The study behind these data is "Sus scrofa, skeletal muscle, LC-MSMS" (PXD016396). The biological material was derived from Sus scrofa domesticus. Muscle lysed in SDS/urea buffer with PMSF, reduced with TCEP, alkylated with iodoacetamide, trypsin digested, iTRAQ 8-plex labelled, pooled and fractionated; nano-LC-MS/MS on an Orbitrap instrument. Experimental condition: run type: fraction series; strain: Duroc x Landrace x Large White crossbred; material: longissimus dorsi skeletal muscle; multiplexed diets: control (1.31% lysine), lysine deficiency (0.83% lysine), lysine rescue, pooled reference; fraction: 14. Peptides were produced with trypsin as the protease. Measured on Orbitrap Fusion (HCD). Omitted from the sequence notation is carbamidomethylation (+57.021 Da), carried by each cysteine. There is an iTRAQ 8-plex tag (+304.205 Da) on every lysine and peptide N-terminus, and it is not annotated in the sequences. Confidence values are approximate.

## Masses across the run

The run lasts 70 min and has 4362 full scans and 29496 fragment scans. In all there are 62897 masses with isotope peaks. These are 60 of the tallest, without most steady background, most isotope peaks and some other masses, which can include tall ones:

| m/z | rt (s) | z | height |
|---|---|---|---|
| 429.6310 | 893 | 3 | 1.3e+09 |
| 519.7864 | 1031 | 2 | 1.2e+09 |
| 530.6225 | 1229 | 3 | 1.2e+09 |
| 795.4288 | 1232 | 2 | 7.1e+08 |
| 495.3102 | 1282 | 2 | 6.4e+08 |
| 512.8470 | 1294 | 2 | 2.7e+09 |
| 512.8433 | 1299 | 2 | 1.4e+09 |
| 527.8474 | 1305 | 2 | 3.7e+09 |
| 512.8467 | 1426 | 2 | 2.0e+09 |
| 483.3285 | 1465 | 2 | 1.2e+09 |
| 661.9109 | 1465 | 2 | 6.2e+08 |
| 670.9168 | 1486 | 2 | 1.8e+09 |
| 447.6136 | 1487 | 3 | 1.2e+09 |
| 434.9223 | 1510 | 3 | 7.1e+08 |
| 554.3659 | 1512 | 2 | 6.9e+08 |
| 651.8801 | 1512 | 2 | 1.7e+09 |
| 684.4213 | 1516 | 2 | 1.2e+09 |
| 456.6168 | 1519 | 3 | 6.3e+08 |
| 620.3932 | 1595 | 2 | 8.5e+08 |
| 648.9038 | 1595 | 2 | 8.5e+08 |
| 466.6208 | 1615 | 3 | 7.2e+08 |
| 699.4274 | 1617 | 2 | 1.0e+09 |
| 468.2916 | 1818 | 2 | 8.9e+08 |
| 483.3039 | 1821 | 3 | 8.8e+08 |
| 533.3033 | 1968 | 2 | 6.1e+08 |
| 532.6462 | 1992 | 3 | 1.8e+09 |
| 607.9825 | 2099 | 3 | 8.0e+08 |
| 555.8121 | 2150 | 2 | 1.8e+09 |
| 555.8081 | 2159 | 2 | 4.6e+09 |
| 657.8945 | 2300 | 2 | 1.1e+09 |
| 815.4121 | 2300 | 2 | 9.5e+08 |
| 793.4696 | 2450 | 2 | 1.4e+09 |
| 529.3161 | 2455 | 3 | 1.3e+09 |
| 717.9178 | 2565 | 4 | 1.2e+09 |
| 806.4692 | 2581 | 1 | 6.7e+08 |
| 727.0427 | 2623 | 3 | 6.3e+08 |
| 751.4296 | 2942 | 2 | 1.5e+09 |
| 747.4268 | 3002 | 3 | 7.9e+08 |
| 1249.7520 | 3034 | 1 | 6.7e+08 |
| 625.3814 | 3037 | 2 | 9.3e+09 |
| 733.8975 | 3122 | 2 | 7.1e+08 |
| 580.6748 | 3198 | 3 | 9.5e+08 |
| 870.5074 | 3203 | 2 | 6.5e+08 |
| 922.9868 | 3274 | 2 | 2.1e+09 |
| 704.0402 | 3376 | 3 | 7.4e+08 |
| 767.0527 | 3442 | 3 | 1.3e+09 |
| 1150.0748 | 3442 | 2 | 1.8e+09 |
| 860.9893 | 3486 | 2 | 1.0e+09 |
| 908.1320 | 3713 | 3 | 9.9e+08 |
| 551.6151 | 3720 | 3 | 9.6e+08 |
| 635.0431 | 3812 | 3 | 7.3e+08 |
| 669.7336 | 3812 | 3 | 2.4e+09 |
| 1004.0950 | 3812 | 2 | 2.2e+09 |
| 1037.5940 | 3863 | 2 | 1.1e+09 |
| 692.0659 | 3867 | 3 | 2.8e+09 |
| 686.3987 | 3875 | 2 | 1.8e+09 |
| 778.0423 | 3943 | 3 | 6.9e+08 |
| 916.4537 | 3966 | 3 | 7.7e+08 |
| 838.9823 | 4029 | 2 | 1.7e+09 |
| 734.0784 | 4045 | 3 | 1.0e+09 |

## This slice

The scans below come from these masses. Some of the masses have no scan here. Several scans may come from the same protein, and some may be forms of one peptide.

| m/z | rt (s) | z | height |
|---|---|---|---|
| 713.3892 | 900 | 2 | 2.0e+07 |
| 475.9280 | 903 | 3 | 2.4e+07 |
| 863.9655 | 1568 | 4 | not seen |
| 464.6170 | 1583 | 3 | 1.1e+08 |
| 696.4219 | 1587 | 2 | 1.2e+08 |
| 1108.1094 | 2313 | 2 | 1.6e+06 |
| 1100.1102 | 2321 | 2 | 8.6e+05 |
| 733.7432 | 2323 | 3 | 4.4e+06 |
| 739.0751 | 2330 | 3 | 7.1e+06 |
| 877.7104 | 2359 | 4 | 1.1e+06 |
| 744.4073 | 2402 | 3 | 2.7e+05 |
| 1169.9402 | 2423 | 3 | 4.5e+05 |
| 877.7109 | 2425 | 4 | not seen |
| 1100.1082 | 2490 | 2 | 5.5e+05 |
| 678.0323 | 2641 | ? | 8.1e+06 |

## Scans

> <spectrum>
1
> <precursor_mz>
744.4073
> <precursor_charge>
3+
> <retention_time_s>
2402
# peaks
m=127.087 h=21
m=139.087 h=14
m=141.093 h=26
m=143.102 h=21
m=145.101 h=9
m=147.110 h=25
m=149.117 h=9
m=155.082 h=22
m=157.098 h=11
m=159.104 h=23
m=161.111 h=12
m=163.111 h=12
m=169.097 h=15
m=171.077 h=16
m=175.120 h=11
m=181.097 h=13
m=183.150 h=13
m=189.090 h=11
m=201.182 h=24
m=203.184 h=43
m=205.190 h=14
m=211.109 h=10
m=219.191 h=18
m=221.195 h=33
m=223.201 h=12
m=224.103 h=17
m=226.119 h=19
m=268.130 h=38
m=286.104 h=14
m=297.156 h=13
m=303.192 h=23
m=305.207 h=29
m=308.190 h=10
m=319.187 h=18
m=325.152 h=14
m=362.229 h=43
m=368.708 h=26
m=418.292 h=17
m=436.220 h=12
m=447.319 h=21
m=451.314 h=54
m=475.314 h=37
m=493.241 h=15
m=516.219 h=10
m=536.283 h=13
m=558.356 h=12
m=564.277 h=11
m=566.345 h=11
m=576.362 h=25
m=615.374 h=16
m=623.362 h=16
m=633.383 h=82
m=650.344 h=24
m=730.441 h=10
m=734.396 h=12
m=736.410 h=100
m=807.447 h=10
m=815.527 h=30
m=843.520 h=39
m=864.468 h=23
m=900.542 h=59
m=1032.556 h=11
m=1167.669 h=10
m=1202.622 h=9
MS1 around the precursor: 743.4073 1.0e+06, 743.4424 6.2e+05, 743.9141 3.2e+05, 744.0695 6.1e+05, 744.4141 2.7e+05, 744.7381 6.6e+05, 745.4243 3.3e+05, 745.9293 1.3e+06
Assignments: 451.314 is y1 | 566.345 is y2 | 623.362 is y3 | 736.410 is y4 | 368.708 is y4 2+ | 807.447 is y5 | 864.468 is y6 | 362.229 is b1 | 475.314 is b2 | 576.362 is b3 | 633.383 is b4 | 730.441 is b5 | 843.520 is b6 | 900.542 is b7 | 558.356 is b3-H2O | 615.374 is b4-H2O | 447.319 is a2 | 815.527 is a6 | 127.087 is GP-CO internal | 155.082 is GP internal | 171.077 is GP[+15.9949] internal | 286.104 is P[+15.9949]GD internal
Proposed peptides:
* GLTGPIGP[+15.9949]P[+15.9949]GP[+15.9949]AGAP[+15.9949]GDK [0.65]

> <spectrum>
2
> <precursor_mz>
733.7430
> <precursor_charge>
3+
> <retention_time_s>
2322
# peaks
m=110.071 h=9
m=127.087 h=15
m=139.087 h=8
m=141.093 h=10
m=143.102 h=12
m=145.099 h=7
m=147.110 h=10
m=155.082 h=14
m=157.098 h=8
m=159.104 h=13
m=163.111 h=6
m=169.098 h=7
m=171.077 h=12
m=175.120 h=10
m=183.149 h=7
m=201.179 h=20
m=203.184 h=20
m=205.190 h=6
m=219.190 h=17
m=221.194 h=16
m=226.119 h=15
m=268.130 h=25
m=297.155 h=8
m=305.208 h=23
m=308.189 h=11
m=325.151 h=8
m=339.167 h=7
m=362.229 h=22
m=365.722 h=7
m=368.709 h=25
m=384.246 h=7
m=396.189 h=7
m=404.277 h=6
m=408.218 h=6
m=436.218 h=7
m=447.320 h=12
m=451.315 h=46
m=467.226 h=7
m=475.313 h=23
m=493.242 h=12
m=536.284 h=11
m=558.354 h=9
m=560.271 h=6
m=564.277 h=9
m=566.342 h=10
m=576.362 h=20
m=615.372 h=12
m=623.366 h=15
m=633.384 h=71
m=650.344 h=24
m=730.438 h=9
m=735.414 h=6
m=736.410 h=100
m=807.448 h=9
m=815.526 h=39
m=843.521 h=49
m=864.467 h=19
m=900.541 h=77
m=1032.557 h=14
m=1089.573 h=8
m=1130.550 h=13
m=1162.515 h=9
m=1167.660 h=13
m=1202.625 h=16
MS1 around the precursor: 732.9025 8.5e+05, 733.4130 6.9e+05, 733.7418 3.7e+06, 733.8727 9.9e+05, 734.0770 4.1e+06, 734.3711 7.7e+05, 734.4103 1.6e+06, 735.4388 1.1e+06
Assignments: 451.315 is y1 | 566.342 is y2 | 623.366 is y3 | 736.410 is y4 | 368.709 is y4 2+ | 807.448 is y5 | 864.467 is y6 | 1032.557 is y8 | 1089.573 is y9 | 1202.625 is y10 | 650.344 is y11 2+ | 362.229 is b1 | 475.313 is b2 | 576.362 is b3 | 633.384 is b4 | 730.438 is b5 | 843.521 is b6 | 900.541 is b7 | 1167.660 is b10 | 536.284 is y9-H2O 2+ | 558.354 is b3-H2O | 615.372 is b4-H2O | 447.320 is a2 | 815.526 is a6 | 127.087 is GP-CO internal | 155.082 is GP internal | 169.098 is PA internal | 171.077 is P[+15.9949]G internal | 226.119 is GPA internal | 268.130 is GPP[+15.9949] internal | 297.155 is PAGA internal | 325.151 is GPP[+15.9949]G internal | 339.167 is P[+15.9949]GPA internal | 436.218 is PP[+15.9949]GPA internal | 467.226 is P[+15.9949]GPAGA internal
Proposed peptides:
* GLTGPIGPP[+15.9949]GPAGAP[+15.9949]GDK [0.90]

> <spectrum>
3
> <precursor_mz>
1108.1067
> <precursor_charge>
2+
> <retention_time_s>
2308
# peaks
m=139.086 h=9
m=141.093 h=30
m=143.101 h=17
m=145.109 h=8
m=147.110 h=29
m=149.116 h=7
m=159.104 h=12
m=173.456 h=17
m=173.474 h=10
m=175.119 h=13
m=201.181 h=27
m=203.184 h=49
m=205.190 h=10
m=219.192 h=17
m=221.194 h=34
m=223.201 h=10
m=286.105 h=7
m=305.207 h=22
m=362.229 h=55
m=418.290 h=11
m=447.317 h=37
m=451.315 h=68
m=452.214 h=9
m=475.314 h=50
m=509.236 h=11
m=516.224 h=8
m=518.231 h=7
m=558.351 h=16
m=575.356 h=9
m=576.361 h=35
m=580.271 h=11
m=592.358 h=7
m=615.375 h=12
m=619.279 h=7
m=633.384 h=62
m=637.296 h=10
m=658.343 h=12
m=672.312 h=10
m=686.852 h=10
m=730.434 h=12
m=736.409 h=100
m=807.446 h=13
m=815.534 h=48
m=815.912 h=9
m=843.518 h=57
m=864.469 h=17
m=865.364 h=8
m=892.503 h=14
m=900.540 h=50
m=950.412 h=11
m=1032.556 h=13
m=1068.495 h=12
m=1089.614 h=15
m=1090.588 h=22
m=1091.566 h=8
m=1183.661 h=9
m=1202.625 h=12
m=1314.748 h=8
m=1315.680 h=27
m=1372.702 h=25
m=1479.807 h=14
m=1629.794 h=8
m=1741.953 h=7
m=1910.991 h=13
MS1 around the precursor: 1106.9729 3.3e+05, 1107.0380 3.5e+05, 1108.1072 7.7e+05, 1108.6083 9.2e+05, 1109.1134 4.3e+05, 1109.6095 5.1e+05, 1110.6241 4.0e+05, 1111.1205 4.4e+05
Relative to scan 2, the neutral mass is about 15.99 Da heavier. The peaks in common include that scan's b6, b7, y1, y4, y5, y6, y8 and y10. Shifted by that mass, divided by the ion's charge: scan 2's b10 to 1183.661, y11 2+ to 658.343.
Assignments: 451.315 is y1 | 736.409 is y4 | 807.446 is y5 | 864.469 is y6 | 1032.556 is y8 | 1202.625 is y10 | 1315.680 is y11 | 658.343 is y11 2+ | 1372.702 is y12 | 686.852 is y12 2+ | 362.229 is b1 | 475.314 is b2 | 576.361 is b3 | 633.384 is b4 | 730.434 is b5 | 843.518 is b6 | 900.540 is b7 | 1183.661 is b10 | 1479.807 is b14 | 558.351 is b3-H2O | 615.375 is b4-H2O | 447.317 is a2 | 452.214 is P[+15.9949]P[+15.9949]GPA internal | 509.236 is P[+15.9949]P[+15.9949]GPAG internal
Proposed peptides:
* GLTGPIGP[+15.9949]P[+15.9949]GPAGAP[+15.9949]GDK [0.75]

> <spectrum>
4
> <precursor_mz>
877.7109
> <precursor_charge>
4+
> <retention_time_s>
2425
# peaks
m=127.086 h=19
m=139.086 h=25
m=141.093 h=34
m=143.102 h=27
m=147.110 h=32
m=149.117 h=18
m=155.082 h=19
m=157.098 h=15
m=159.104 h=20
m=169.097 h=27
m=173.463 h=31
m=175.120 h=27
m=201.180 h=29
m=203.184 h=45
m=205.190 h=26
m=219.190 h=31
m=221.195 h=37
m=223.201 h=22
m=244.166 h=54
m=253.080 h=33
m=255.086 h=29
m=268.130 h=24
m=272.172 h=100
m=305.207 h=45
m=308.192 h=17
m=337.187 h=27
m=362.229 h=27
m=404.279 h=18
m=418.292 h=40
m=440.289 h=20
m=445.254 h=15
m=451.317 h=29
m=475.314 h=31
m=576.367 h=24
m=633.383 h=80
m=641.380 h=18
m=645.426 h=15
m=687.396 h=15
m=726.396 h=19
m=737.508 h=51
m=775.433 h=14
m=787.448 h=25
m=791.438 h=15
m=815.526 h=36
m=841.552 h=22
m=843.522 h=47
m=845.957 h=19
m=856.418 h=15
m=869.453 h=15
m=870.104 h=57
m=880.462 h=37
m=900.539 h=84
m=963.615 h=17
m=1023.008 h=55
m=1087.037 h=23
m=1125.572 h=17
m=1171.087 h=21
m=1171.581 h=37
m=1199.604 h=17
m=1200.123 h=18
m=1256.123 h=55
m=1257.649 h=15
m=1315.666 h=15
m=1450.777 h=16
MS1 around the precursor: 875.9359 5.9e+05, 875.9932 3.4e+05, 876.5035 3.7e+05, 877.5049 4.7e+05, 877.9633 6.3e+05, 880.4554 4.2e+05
Assignments: 175.120 is y1 | 726.396 is y8 | 880.462 is y16 2+ | 1023.008 is y19 2+ | 1087.037 is y21 2+ | 1171.087 is y23 2+ | 1199.604 is y24 2+ | 1256.123 is y25 2+ | 870.104 is y26 3+ | 362.229 is b1 | 475.314 is b2 | 576.367 is b3 | 633.383 is b4 | 843.522 is b6 | 900.539 is b7 | 815.526 is a6 | 268.130 is GPP[+15.9949] internal | 1171.581 is y23 2+ M+1
Proposed peptides:
* GLTGPIGPP[+15.9949]GPAGAP[+15.9949]GDKGETGP[+15.9949]SGPAGPTGAR [0.25]

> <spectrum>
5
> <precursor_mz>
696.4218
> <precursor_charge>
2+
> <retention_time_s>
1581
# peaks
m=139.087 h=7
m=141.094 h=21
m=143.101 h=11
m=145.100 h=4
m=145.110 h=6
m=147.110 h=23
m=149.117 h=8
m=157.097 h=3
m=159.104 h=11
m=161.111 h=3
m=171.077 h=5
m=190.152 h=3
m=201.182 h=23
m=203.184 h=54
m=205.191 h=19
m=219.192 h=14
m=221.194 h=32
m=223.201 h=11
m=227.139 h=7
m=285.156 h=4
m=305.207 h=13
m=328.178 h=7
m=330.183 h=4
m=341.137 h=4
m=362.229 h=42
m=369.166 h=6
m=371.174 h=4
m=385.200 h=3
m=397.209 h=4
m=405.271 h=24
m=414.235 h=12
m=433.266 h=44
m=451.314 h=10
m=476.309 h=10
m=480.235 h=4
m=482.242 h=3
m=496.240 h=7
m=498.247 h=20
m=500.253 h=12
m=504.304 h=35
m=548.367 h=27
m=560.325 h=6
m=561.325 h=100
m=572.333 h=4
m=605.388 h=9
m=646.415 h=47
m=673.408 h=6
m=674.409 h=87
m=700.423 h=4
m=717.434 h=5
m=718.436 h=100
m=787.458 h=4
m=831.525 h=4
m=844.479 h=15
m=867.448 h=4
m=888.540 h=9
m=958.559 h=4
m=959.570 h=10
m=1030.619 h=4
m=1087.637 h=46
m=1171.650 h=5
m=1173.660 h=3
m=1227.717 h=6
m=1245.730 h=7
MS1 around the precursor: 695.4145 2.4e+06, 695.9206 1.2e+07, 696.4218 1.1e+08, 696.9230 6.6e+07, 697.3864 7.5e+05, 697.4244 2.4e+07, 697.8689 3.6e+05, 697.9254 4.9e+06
Assignments: 451.314 is y1 | 548.367 is y2 | 605.388 is y3 | 718.436 is y4 | 831.525 is y5 | 888.540 is y6 | 959.570 is y7 | 1030.619 is y8 | 362.229 is b1 | 433.266 is b2 | 504.304 is b3 | 561.325 is b4 | 674.409 is b5 | 787.458 is b6 | 844.479 is b7 | 700.423 is y4-H2O | 405.271 is a2 | 476.309 is a3 | 646.415 is a5 | 171.077 is P[+15.9949]G internal | 227.139 is LP[+15.9949] internal
Proposed peptides:
* GAAGLP[+15.9949]GPK [0.90]

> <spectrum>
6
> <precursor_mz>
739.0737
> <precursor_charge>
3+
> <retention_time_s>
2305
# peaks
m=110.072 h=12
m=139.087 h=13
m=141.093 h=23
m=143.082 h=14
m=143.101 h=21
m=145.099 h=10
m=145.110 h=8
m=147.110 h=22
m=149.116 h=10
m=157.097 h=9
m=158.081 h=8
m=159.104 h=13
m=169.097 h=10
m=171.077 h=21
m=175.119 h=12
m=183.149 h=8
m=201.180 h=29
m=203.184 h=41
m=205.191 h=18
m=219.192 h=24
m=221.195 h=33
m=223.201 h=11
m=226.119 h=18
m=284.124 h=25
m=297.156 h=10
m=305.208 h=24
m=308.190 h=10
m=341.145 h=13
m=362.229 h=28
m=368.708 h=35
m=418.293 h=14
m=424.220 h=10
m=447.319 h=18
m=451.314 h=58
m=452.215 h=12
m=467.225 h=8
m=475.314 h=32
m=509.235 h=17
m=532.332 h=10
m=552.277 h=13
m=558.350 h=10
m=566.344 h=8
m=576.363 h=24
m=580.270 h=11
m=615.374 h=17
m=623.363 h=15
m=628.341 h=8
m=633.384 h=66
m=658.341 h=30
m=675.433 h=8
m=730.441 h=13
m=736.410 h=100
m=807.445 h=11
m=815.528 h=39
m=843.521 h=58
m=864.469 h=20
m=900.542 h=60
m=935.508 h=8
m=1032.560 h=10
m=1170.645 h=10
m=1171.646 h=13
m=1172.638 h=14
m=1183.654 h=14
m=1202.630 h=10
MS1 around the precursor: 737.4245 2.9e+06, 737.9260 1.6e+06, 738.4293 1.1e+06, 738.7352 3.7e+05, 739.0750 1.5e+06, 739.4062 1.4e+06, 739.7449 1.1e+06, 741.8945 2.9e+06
Relative to scan 2, the neutral mass is about 15.99 Da heavier. Recurring here: that scan's y2, y3, y4, y4 2+, y5, y6, y8 and y10. Shifted by that mass, divided by the ion's charge: scan 2's b10 to 1183.654, y11 2+ to 658.341.
Assignments: 451.314 is y1 | 566.344 is y2 | 623.363 is y3 | 736.410 is y4 | 368.708 is y4 2+ | 807.445 is y5 | 864.469 is y6 | 935.508 is y7 | 1032.560 is y8 | 1202.630 is y10 | 658.341 is y11 2+ | 362.229 is b1 | 475.314 is b2 | 576.363 is b3 | 633.384 is b4 | 730.441 is b5 | 843.521 is b6 | 900.542 is b7 | 1183.654 is b10 | 424.220 is y6-NH3 2+ | 558.350 is b3-H2O | 615.374 is b4-H2O | 447.319 is a2 | 815.528 is a6 | 143.082 is GP[+15.9949]-CO internal | 169.097 is PA internal | 171.077 is GP[+15.9949] internal | 226.119 is GPA internal | 284.124 is GP[+15.9949]P[+15.9949] internal | 297.156 is PAGA internal | 341.145 is GP[+15.9949]P[+15.9949]G internal | 452.215 is P[+15.9949]P[+15.9949]GPA internal | 467.225 is P[+15.9949]GPAGA internal | 509.235 is P[+15.9949]P[+15.9949]GPAG internal
Proposed peptides:
* GLTGPIGP[+15.9949]P[+15.9949]GPAGAP[+15.9949]GDK [0.75]

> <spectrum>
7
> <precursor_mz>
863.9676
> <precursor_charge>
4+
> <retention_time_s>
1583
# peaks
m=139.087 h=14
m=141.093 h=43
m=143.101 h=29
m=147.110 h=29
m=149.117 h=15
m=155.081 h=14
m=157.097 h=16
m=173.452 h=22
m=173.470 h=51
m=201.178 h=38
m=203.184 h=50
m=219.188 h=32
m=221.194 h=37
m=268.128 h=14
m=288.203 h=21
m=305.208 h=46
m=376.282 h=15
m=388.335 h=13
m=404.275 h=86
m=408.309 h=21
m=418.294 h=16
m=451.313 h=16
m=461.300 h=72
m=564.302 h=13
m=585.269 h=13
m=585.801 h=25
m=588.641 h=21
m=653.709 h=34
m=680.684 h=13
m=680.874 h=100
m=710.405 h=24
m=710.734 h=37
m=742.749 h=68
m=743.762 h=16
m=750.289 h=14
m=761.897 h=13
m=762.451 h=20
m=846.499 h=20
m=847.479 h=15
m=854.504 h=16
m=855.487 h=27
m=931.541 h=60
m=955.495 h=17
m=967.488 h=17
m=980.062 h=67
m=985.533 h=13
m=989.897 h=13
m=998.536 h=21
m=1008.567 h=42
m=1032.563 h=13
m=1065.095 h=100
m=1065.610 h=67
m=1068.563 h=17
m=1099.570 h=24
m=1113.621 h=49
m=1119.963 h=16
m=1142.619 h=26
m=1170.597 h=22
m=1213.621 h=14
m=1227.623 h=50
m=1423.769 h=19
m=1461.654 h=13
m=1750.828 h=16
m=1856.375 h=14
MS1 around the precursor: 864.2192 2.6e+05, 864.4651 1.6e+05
Assignments: 762.451 is y9 2+ | 846.499 is y11 2+ | 931.541 is y13 2+ | 980.062 is y14 2+ | 653.709 is y14 3+ | 1008.567 is y15 2+ | 1065.095 is y16 2+ | 710.405 is y16 3+ | 1113.621 is y17 2+ | 742.749 is y17 3+ | 404.275 is b1 | 461.300 is b2 | 985.533 is b8 | 1099.570 is b9 | 1170.597 is b10 | 1227.623 is b11 | 376.282 is a1 | 155.081 is GP internal | 268.128 is GPP[+15.9949] internal | 710.734 is y16 3+ M+1
Proposed peptides:
* VGPP[+15.9949]GP[+15.9949]SGNAGPP[+15.9949]GPP[+15.9949]GPAGKEGSKGPR [0.20]
* VGP[+15.9949]P[+15.9949]GPSGNAGPP[+15.9949]GPP[+15.9949]GPAGKEGSKGPR [0.10]

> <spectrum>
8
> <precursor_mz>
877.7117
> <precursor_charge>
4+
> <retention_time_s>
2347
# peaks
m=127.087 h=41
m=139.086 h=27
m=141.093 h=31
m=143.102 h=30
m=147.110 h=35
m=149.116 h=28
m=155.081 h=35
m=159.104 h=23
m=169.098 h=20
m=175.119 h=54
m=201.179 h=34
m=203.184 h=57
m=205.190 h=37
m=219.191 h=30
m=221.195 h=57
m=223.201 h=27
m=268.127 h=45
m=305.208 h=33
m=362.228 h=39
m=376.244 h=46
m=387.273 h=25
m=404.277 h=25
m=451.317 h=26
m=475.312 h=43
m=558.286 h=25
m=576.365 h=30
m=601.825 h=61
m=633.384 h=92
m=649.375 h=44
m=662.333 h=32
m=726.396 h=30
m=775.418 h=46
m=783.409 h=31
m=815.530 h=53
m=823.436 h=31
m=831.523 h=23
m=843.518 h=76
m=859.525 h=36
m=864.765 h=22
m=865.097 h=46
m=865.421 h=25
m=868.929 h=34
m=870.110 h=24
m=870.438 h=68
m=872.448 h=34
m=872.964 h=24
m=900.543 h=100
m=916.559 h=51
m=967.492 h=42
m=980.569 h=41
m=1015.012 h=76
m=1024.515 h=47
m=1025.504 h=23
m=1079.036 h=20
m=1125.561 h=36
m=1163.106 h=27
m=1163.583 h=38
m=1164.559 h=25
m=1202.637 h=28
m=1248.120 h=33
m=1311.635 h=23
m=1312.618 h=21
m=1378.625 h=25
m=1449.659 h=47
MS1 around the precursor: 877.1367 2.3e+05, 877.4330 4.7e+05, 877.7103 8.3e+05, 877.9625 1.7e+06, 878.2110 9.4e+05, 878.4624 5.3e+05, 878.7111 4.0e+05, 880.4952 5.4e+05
Assignments: 175.119 is y1 | 726.396 is y8 | 783.409 is y9 | 870.438 is y10 | 967.492 is y11 | 1024.515 is y12 | 1125.561 is y13 | 1311.635 is y15 | 1015.012 is y19 2+ | 1079.036 is y21 2+ | 1163.106 is y23 2+ | 1248.120 is y25 2+ | 870.110 is y26 3+ | 362.228 is b1 | 475.312 is b2 | 576.365 is b3 | 633.384 is b4 | 843.518 is b6 | 900.543 is b7 | 815.530 is a6 | 268.127 is P[+15.9949]GP internal | 775.418 is P[+15.9949]GDKG internal
Proposed peptides:
* GLTGPIGP[+15.9949]P[+15.9949]GPAGAP[+15.9949]GDKGETGPSGPAGPTGAR [0.40]
* GLTGPIGPP[+15.9949]GP[+15.9949]AGAP[+15.9949]GDKGETGPSGPAGPTGAR [0.30]

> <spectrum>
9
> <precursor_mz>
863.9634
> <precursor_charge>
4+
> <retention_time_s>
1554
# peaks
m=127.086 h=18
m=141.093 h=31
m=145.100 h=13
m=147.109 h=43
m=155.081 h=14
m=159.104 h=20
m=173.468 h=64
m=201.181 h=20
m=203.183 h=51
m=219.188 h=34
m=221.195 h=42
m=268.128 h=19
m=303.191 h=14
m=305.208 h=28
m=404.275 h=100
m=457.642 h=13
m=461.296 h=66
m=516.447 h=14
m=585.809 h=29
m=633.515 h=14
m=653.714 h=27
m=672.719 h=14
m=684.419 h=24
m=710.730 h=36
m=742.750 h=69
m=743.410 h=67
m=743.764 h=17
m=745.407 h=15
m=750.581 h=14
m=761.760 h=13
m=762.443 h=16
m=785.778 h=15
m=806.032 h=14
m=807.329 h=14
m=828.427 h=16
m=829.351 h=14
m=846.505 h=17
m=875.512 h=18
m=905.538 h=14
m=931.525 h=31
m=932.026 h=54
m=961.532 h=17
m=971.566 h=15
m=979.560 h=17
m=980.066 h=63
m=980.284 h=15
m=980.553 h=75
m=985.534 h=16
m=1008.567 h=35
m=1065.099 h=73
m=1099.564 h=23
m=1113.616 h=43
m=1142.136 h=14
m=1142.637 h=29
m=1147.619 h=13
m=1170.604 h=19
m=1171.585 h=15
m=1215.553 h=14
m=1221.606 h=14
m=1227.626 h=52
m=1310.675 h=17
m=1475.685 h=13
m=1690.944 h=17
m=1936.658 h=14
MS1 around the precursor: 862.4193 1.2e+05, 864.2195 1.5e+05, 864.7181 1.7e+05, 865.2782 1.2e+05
Assignments: 905.538 is y6 | 846.505 is y11 2+ | 931.525 is y13 2+ | 980.066 is y14 2+ | 653.714 is y14 3+ | 1008.567 is y15 2+ | 672.719 is y15 3+ | 1065.099 is y16 2+ | 1113.616 is y17 2+ | 742.750 is y17 3+ | 1142.136 is y18 2+ | 761.760 is y18 3+ | 404.275 is b1 | 461.296 is b2 | 985.534 is b8 | 1099.564 is b9 | 1170.604 is b10 | 1227.626 is b11 | 971.566 is y14-NH3 2+ | 268.128 is P[+15.9949]GP internal | 932.026 is y13 2+ M+1 | 1142.637 is y18 2+ M+1
Proposed peptides:
* VGP[+15.9949]P[+15.9949]GPSGNAGPP[+15.9949]GPP[+15.9949]GPAGKEGSKGPR [0.20]
* VGPP[+15.9949]GP[+15.9949]SGNAGPP[+15.9949]GPP[+15.9949]GPAGKEGSKGPR [0.20]

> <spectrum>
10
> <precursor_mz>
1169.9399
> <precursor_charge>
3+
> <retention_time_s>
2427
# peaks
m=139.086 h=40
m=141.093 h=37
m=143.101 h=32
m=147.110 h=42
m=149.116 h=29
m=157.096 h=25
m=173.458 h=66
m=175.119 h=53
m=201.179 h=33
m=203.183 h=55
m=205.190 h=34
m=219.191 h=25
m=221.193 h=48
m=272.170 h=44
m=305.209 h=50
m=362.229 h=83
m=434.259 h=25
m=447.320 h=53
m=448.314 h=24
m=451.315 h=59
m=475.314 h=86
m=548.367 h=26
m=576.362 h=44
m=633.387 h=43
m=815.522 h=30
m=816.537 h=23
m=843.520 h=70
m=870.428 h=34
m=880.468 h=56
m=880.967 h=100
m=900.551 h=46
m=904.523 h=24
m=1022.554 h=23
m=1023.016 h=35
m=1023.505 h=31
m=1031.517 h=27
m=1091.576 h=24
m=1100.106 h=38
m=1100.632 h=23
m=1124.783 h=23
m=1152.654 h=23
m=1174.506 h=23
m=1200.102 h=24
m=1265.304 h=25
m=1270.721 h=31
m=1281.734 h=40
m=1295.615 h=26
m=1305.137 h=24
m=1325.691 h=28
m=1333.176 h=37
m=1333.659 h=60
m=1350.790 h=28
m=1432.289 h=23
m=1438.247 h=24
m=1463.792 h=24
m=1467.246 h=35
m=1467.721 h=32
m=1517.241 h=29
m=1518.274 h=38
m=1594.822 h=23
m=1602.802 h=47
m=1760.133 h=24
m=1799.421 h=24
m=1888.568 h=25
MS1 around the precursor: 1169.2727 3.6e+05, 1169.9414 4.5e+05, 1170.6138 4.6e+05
Assignments: 175.119 is y1 | 870.428 is y10 | 880.468 is y16 2+ | 1023.016 is y19 2+ | 1333.176 is y27 2+ | 1438.247 is y29 2+ | 1517.241 is y31 2+ | 362.229 is b1 | 475.314 is b2 | 576.362 is b3 | 633.387 is b4 | 843.520 is b6 | 900.551 is b7 | 1463.792 is b14 | 1023.505 is y12-NH3 | 1467.246 is b27-NH3 2+ | 1594.822 is b30-NH3 2+ | 447.320 is a2 | 548.367 is a3 | 815.522 is a6 | 880.967 is y16 2+ M+1
Proposed peptides:
* GLTGPIGPP[+15.9949]GPAGAP[+15.9949]GDKGETGP[+15.9949]SGPAGPTGAR [0.15]
* GLTGPIGPP[+15.9949]GPAGAP[+15.9949]GDKGETGPSGP[+15.9949]AGPTGAR [0.10]
* GLTGPIGPP[+15.9949]GPAGAP[+15.9949]GDKGETGPSGPAGP[+15.9949]TGAR [0.10]

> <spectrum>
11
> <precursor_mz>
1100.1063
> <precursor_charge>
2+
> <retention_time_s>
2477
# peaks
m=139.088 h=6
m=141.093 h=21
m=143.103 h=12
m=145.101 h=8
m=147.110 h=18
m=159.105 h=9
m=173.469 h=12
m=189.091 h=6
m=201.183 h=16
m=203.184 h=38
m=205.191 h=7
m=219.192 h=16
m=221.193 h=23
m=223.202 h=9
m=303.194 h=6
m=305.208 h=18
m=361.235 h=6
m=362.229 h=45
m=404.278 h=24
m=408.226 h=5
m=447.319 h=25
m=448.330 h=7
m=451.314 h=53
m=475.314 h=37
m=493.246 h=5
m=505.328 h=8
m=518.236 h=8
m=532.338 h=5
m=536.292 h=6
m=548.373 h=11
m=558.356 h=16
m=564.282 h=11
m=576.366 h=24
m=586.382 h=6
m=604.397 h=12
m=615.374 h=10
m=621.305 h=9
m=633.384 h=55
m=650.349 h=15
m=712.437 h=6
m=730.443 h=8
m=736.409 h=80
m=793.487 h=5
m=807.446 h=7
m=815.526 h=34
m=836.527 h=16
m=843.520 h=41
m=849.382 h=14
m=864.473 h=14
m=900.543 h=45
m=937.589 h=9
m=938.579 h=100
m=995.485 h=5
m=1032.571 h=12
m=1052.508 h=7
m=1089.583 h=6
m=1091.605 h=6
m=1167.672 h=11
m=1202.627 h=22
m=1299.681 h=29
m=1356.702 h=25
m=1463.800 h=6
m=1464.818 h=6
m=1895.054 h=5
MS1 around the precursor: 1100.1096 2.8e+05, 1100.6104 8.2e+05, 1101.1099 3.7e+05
The same neutral mass as scan 2, in a different charge state, but 3 min later. The peaks in common include scan 2's y1, y4, y5, y6, y8, y9, y10 and y11 2+.
Assignments: 451.314 is y1 | 736.409 is y4 | 807.446 is y5 | 864.473 is y6 | 1032.571 is y8 | 1089.583 is y9 | 1202.627 is y10 | 1299.681 is y11 | 650.349 is y11 2+ | 1356.702 is y12 | 362.229 is b1 | 475.314 is b2 | 576.366 is b3 | 633.384 is b4 | 730.443 is b5 | 843.520 is b6 | 900.543 is b7 | 1167.672 is b10 | 1463.800 is b14 | 536.292 is y9-H2O 2+ | 558.356 is b3-H2O | 615.374 is b4-H2O | 712.437 is b5-H2O | 447.319 is a2 | 548.373 is a3 | 815.526 is a6 | 1091.605 is p-NH3 2+
Proposed peptides:
* GLTGPIGPP[+15.9949]GPAGAP[+15.9949]GDK [0.75]

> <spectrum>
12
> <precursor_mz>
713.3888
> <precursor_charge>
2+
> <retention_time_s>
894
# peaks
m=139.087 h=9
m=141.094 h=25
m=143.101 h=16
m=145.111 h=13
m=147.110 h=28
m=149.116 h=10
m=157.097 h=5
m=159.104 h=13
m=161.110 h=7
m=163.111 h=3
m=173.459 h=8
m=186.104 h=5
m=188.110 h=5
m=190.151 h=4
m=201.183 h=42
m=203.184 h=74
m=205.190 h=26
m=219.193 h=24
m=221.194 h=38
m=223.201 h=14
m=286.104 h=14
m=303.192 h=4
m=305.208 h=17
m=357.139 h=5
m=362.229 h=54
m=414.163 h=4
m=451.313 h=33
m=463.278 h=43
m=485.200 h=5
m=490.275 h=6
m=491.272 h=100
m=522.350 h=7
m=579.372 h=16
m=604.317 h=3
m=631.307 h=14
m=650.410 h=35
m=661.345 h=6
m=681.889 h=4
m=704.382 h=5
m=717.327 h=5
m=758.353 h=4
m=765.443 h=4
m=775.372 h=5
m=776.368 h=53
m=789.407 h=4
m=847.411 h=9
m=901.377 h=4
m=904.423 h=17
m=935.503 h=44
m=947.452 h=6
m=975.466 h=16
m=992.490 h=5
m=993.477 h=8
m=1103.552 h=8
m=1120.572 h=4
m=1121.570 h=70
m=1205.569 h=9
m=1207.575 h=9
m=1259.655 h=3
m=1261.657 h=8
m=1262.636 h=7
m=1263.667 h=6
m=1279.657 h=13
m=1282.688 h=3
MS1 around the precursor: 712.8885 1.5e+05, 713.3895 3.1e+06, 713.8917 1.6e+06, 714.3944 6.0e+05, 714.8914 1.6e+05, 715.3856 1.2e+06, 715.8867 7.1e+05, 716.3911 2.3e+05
Assignments: 451.313 is y1 | 522.350 is y2 | 579.372 is y3 | 650.410 is y4 | 765.443 is y5 | 935.503 is y7 | 362.229 is b1 | 491.272 is b2 | 604.317 is b3 | 661.345 is b4 | 776.368 is b5 | 847.411 is b6 | 904.423 is b7 | 975.466 is b8 | 758.353 is b5-H2O | 463.278 is a2 | 704.382 is p-H2O 2+ | 357.139 is P[+15.9949]GDA internal | 305.208 is intact tag
Proposed peptides:
* GEP[+15.9949]GDAGAK [0.90]

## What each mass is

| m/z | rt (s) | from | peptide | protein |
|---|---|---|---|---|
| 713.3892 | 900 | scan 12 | GEP[+15.9949]GDAGAK | COL1A1 |
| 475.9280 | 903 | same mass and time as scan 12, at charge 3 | GEP[+15.9949]GDAGAK | COL1A1 |
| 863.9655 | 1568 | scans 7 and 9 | VGPP[+15.9949]GP[+15.9949]SGNAGPP[+15.9949]GPP[+15.9949]GPAGKEGSKGPR (only a guess) | COL1A1, if the peptide is right |
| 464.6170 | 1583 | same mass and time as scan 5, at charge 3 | GAAGLP[+15.9949]GPK | COL1A1 |
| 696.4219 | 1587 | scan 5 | GAAGLP[+15.9949]GPK | COL1A1 |
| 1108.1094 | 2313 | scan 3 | GLTGPIGP[+15.9949]P[+15.9949]GPAGAP[+15.9949]GDK (uncertain) | COL1A1, if the peptide is right |
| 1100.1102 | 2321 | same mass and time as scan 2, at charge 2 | GLTGPIGPP[+15.9949]GPAGAP[+15.9949]GDK | COL1A1 |
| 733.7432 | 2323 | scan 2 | GLTGPIGPP[+15.9949]GPAGAP[+15.9949]GDK | COL1A1 |
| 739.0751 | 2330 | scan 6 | GLTGPIGP[+15.9949]P[+15.9949]GPAGAP[+15.9949]GDK (uncertain) | COL1A1, if the peptide is right |
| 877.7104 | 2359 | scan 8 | GLTGPIGP[+15.9949]P[+15.9949]GPAGAP[+15.9949]GDKGETGPSGPAGPTGAR (only a guess) | COL1A1, if the peptide is right |
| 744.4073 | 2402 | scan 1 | GLTGPIGP[+15.9949]P[+15.9949]GP[+15.9949]AGAP[+15.9949]GDK (uncertain) | COL1A1, if the peptide is right |
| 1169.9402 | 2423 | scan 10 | GLTGPIGPP[+15.9949]GPAGAP[+15.9949]GDKGETGP[+15.9949]SGPAGPTGAR (only a guess) | COL1A1, if the peptide is right |
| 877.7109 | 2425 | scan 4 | GLTGPIGPP[+15.9949]GPAGAP[+15.9949]GDKGETGP[+15.9949]SGPAGPTGAR (only a guess) | COL1A1, if the peptide is right |
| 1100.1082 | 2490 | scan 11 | GLTGPIGPP[+15.9949]GPAGAP[+15.9949]GDK (uncertain) | COL1A1, if the peptide is right |
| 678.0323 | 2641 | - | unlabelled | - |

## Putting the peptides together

- Scans 2, 5 and 12: 3 peptides of Alpha1 chain of type I collagen (COL1A1, A0A1S7J210). These scans cover residues 736-744, 766-783 and 829-837 of its 1466 residues. Scans 1, 3, 4, 6, 7, 8, 9, 10 and 11 may belong here too.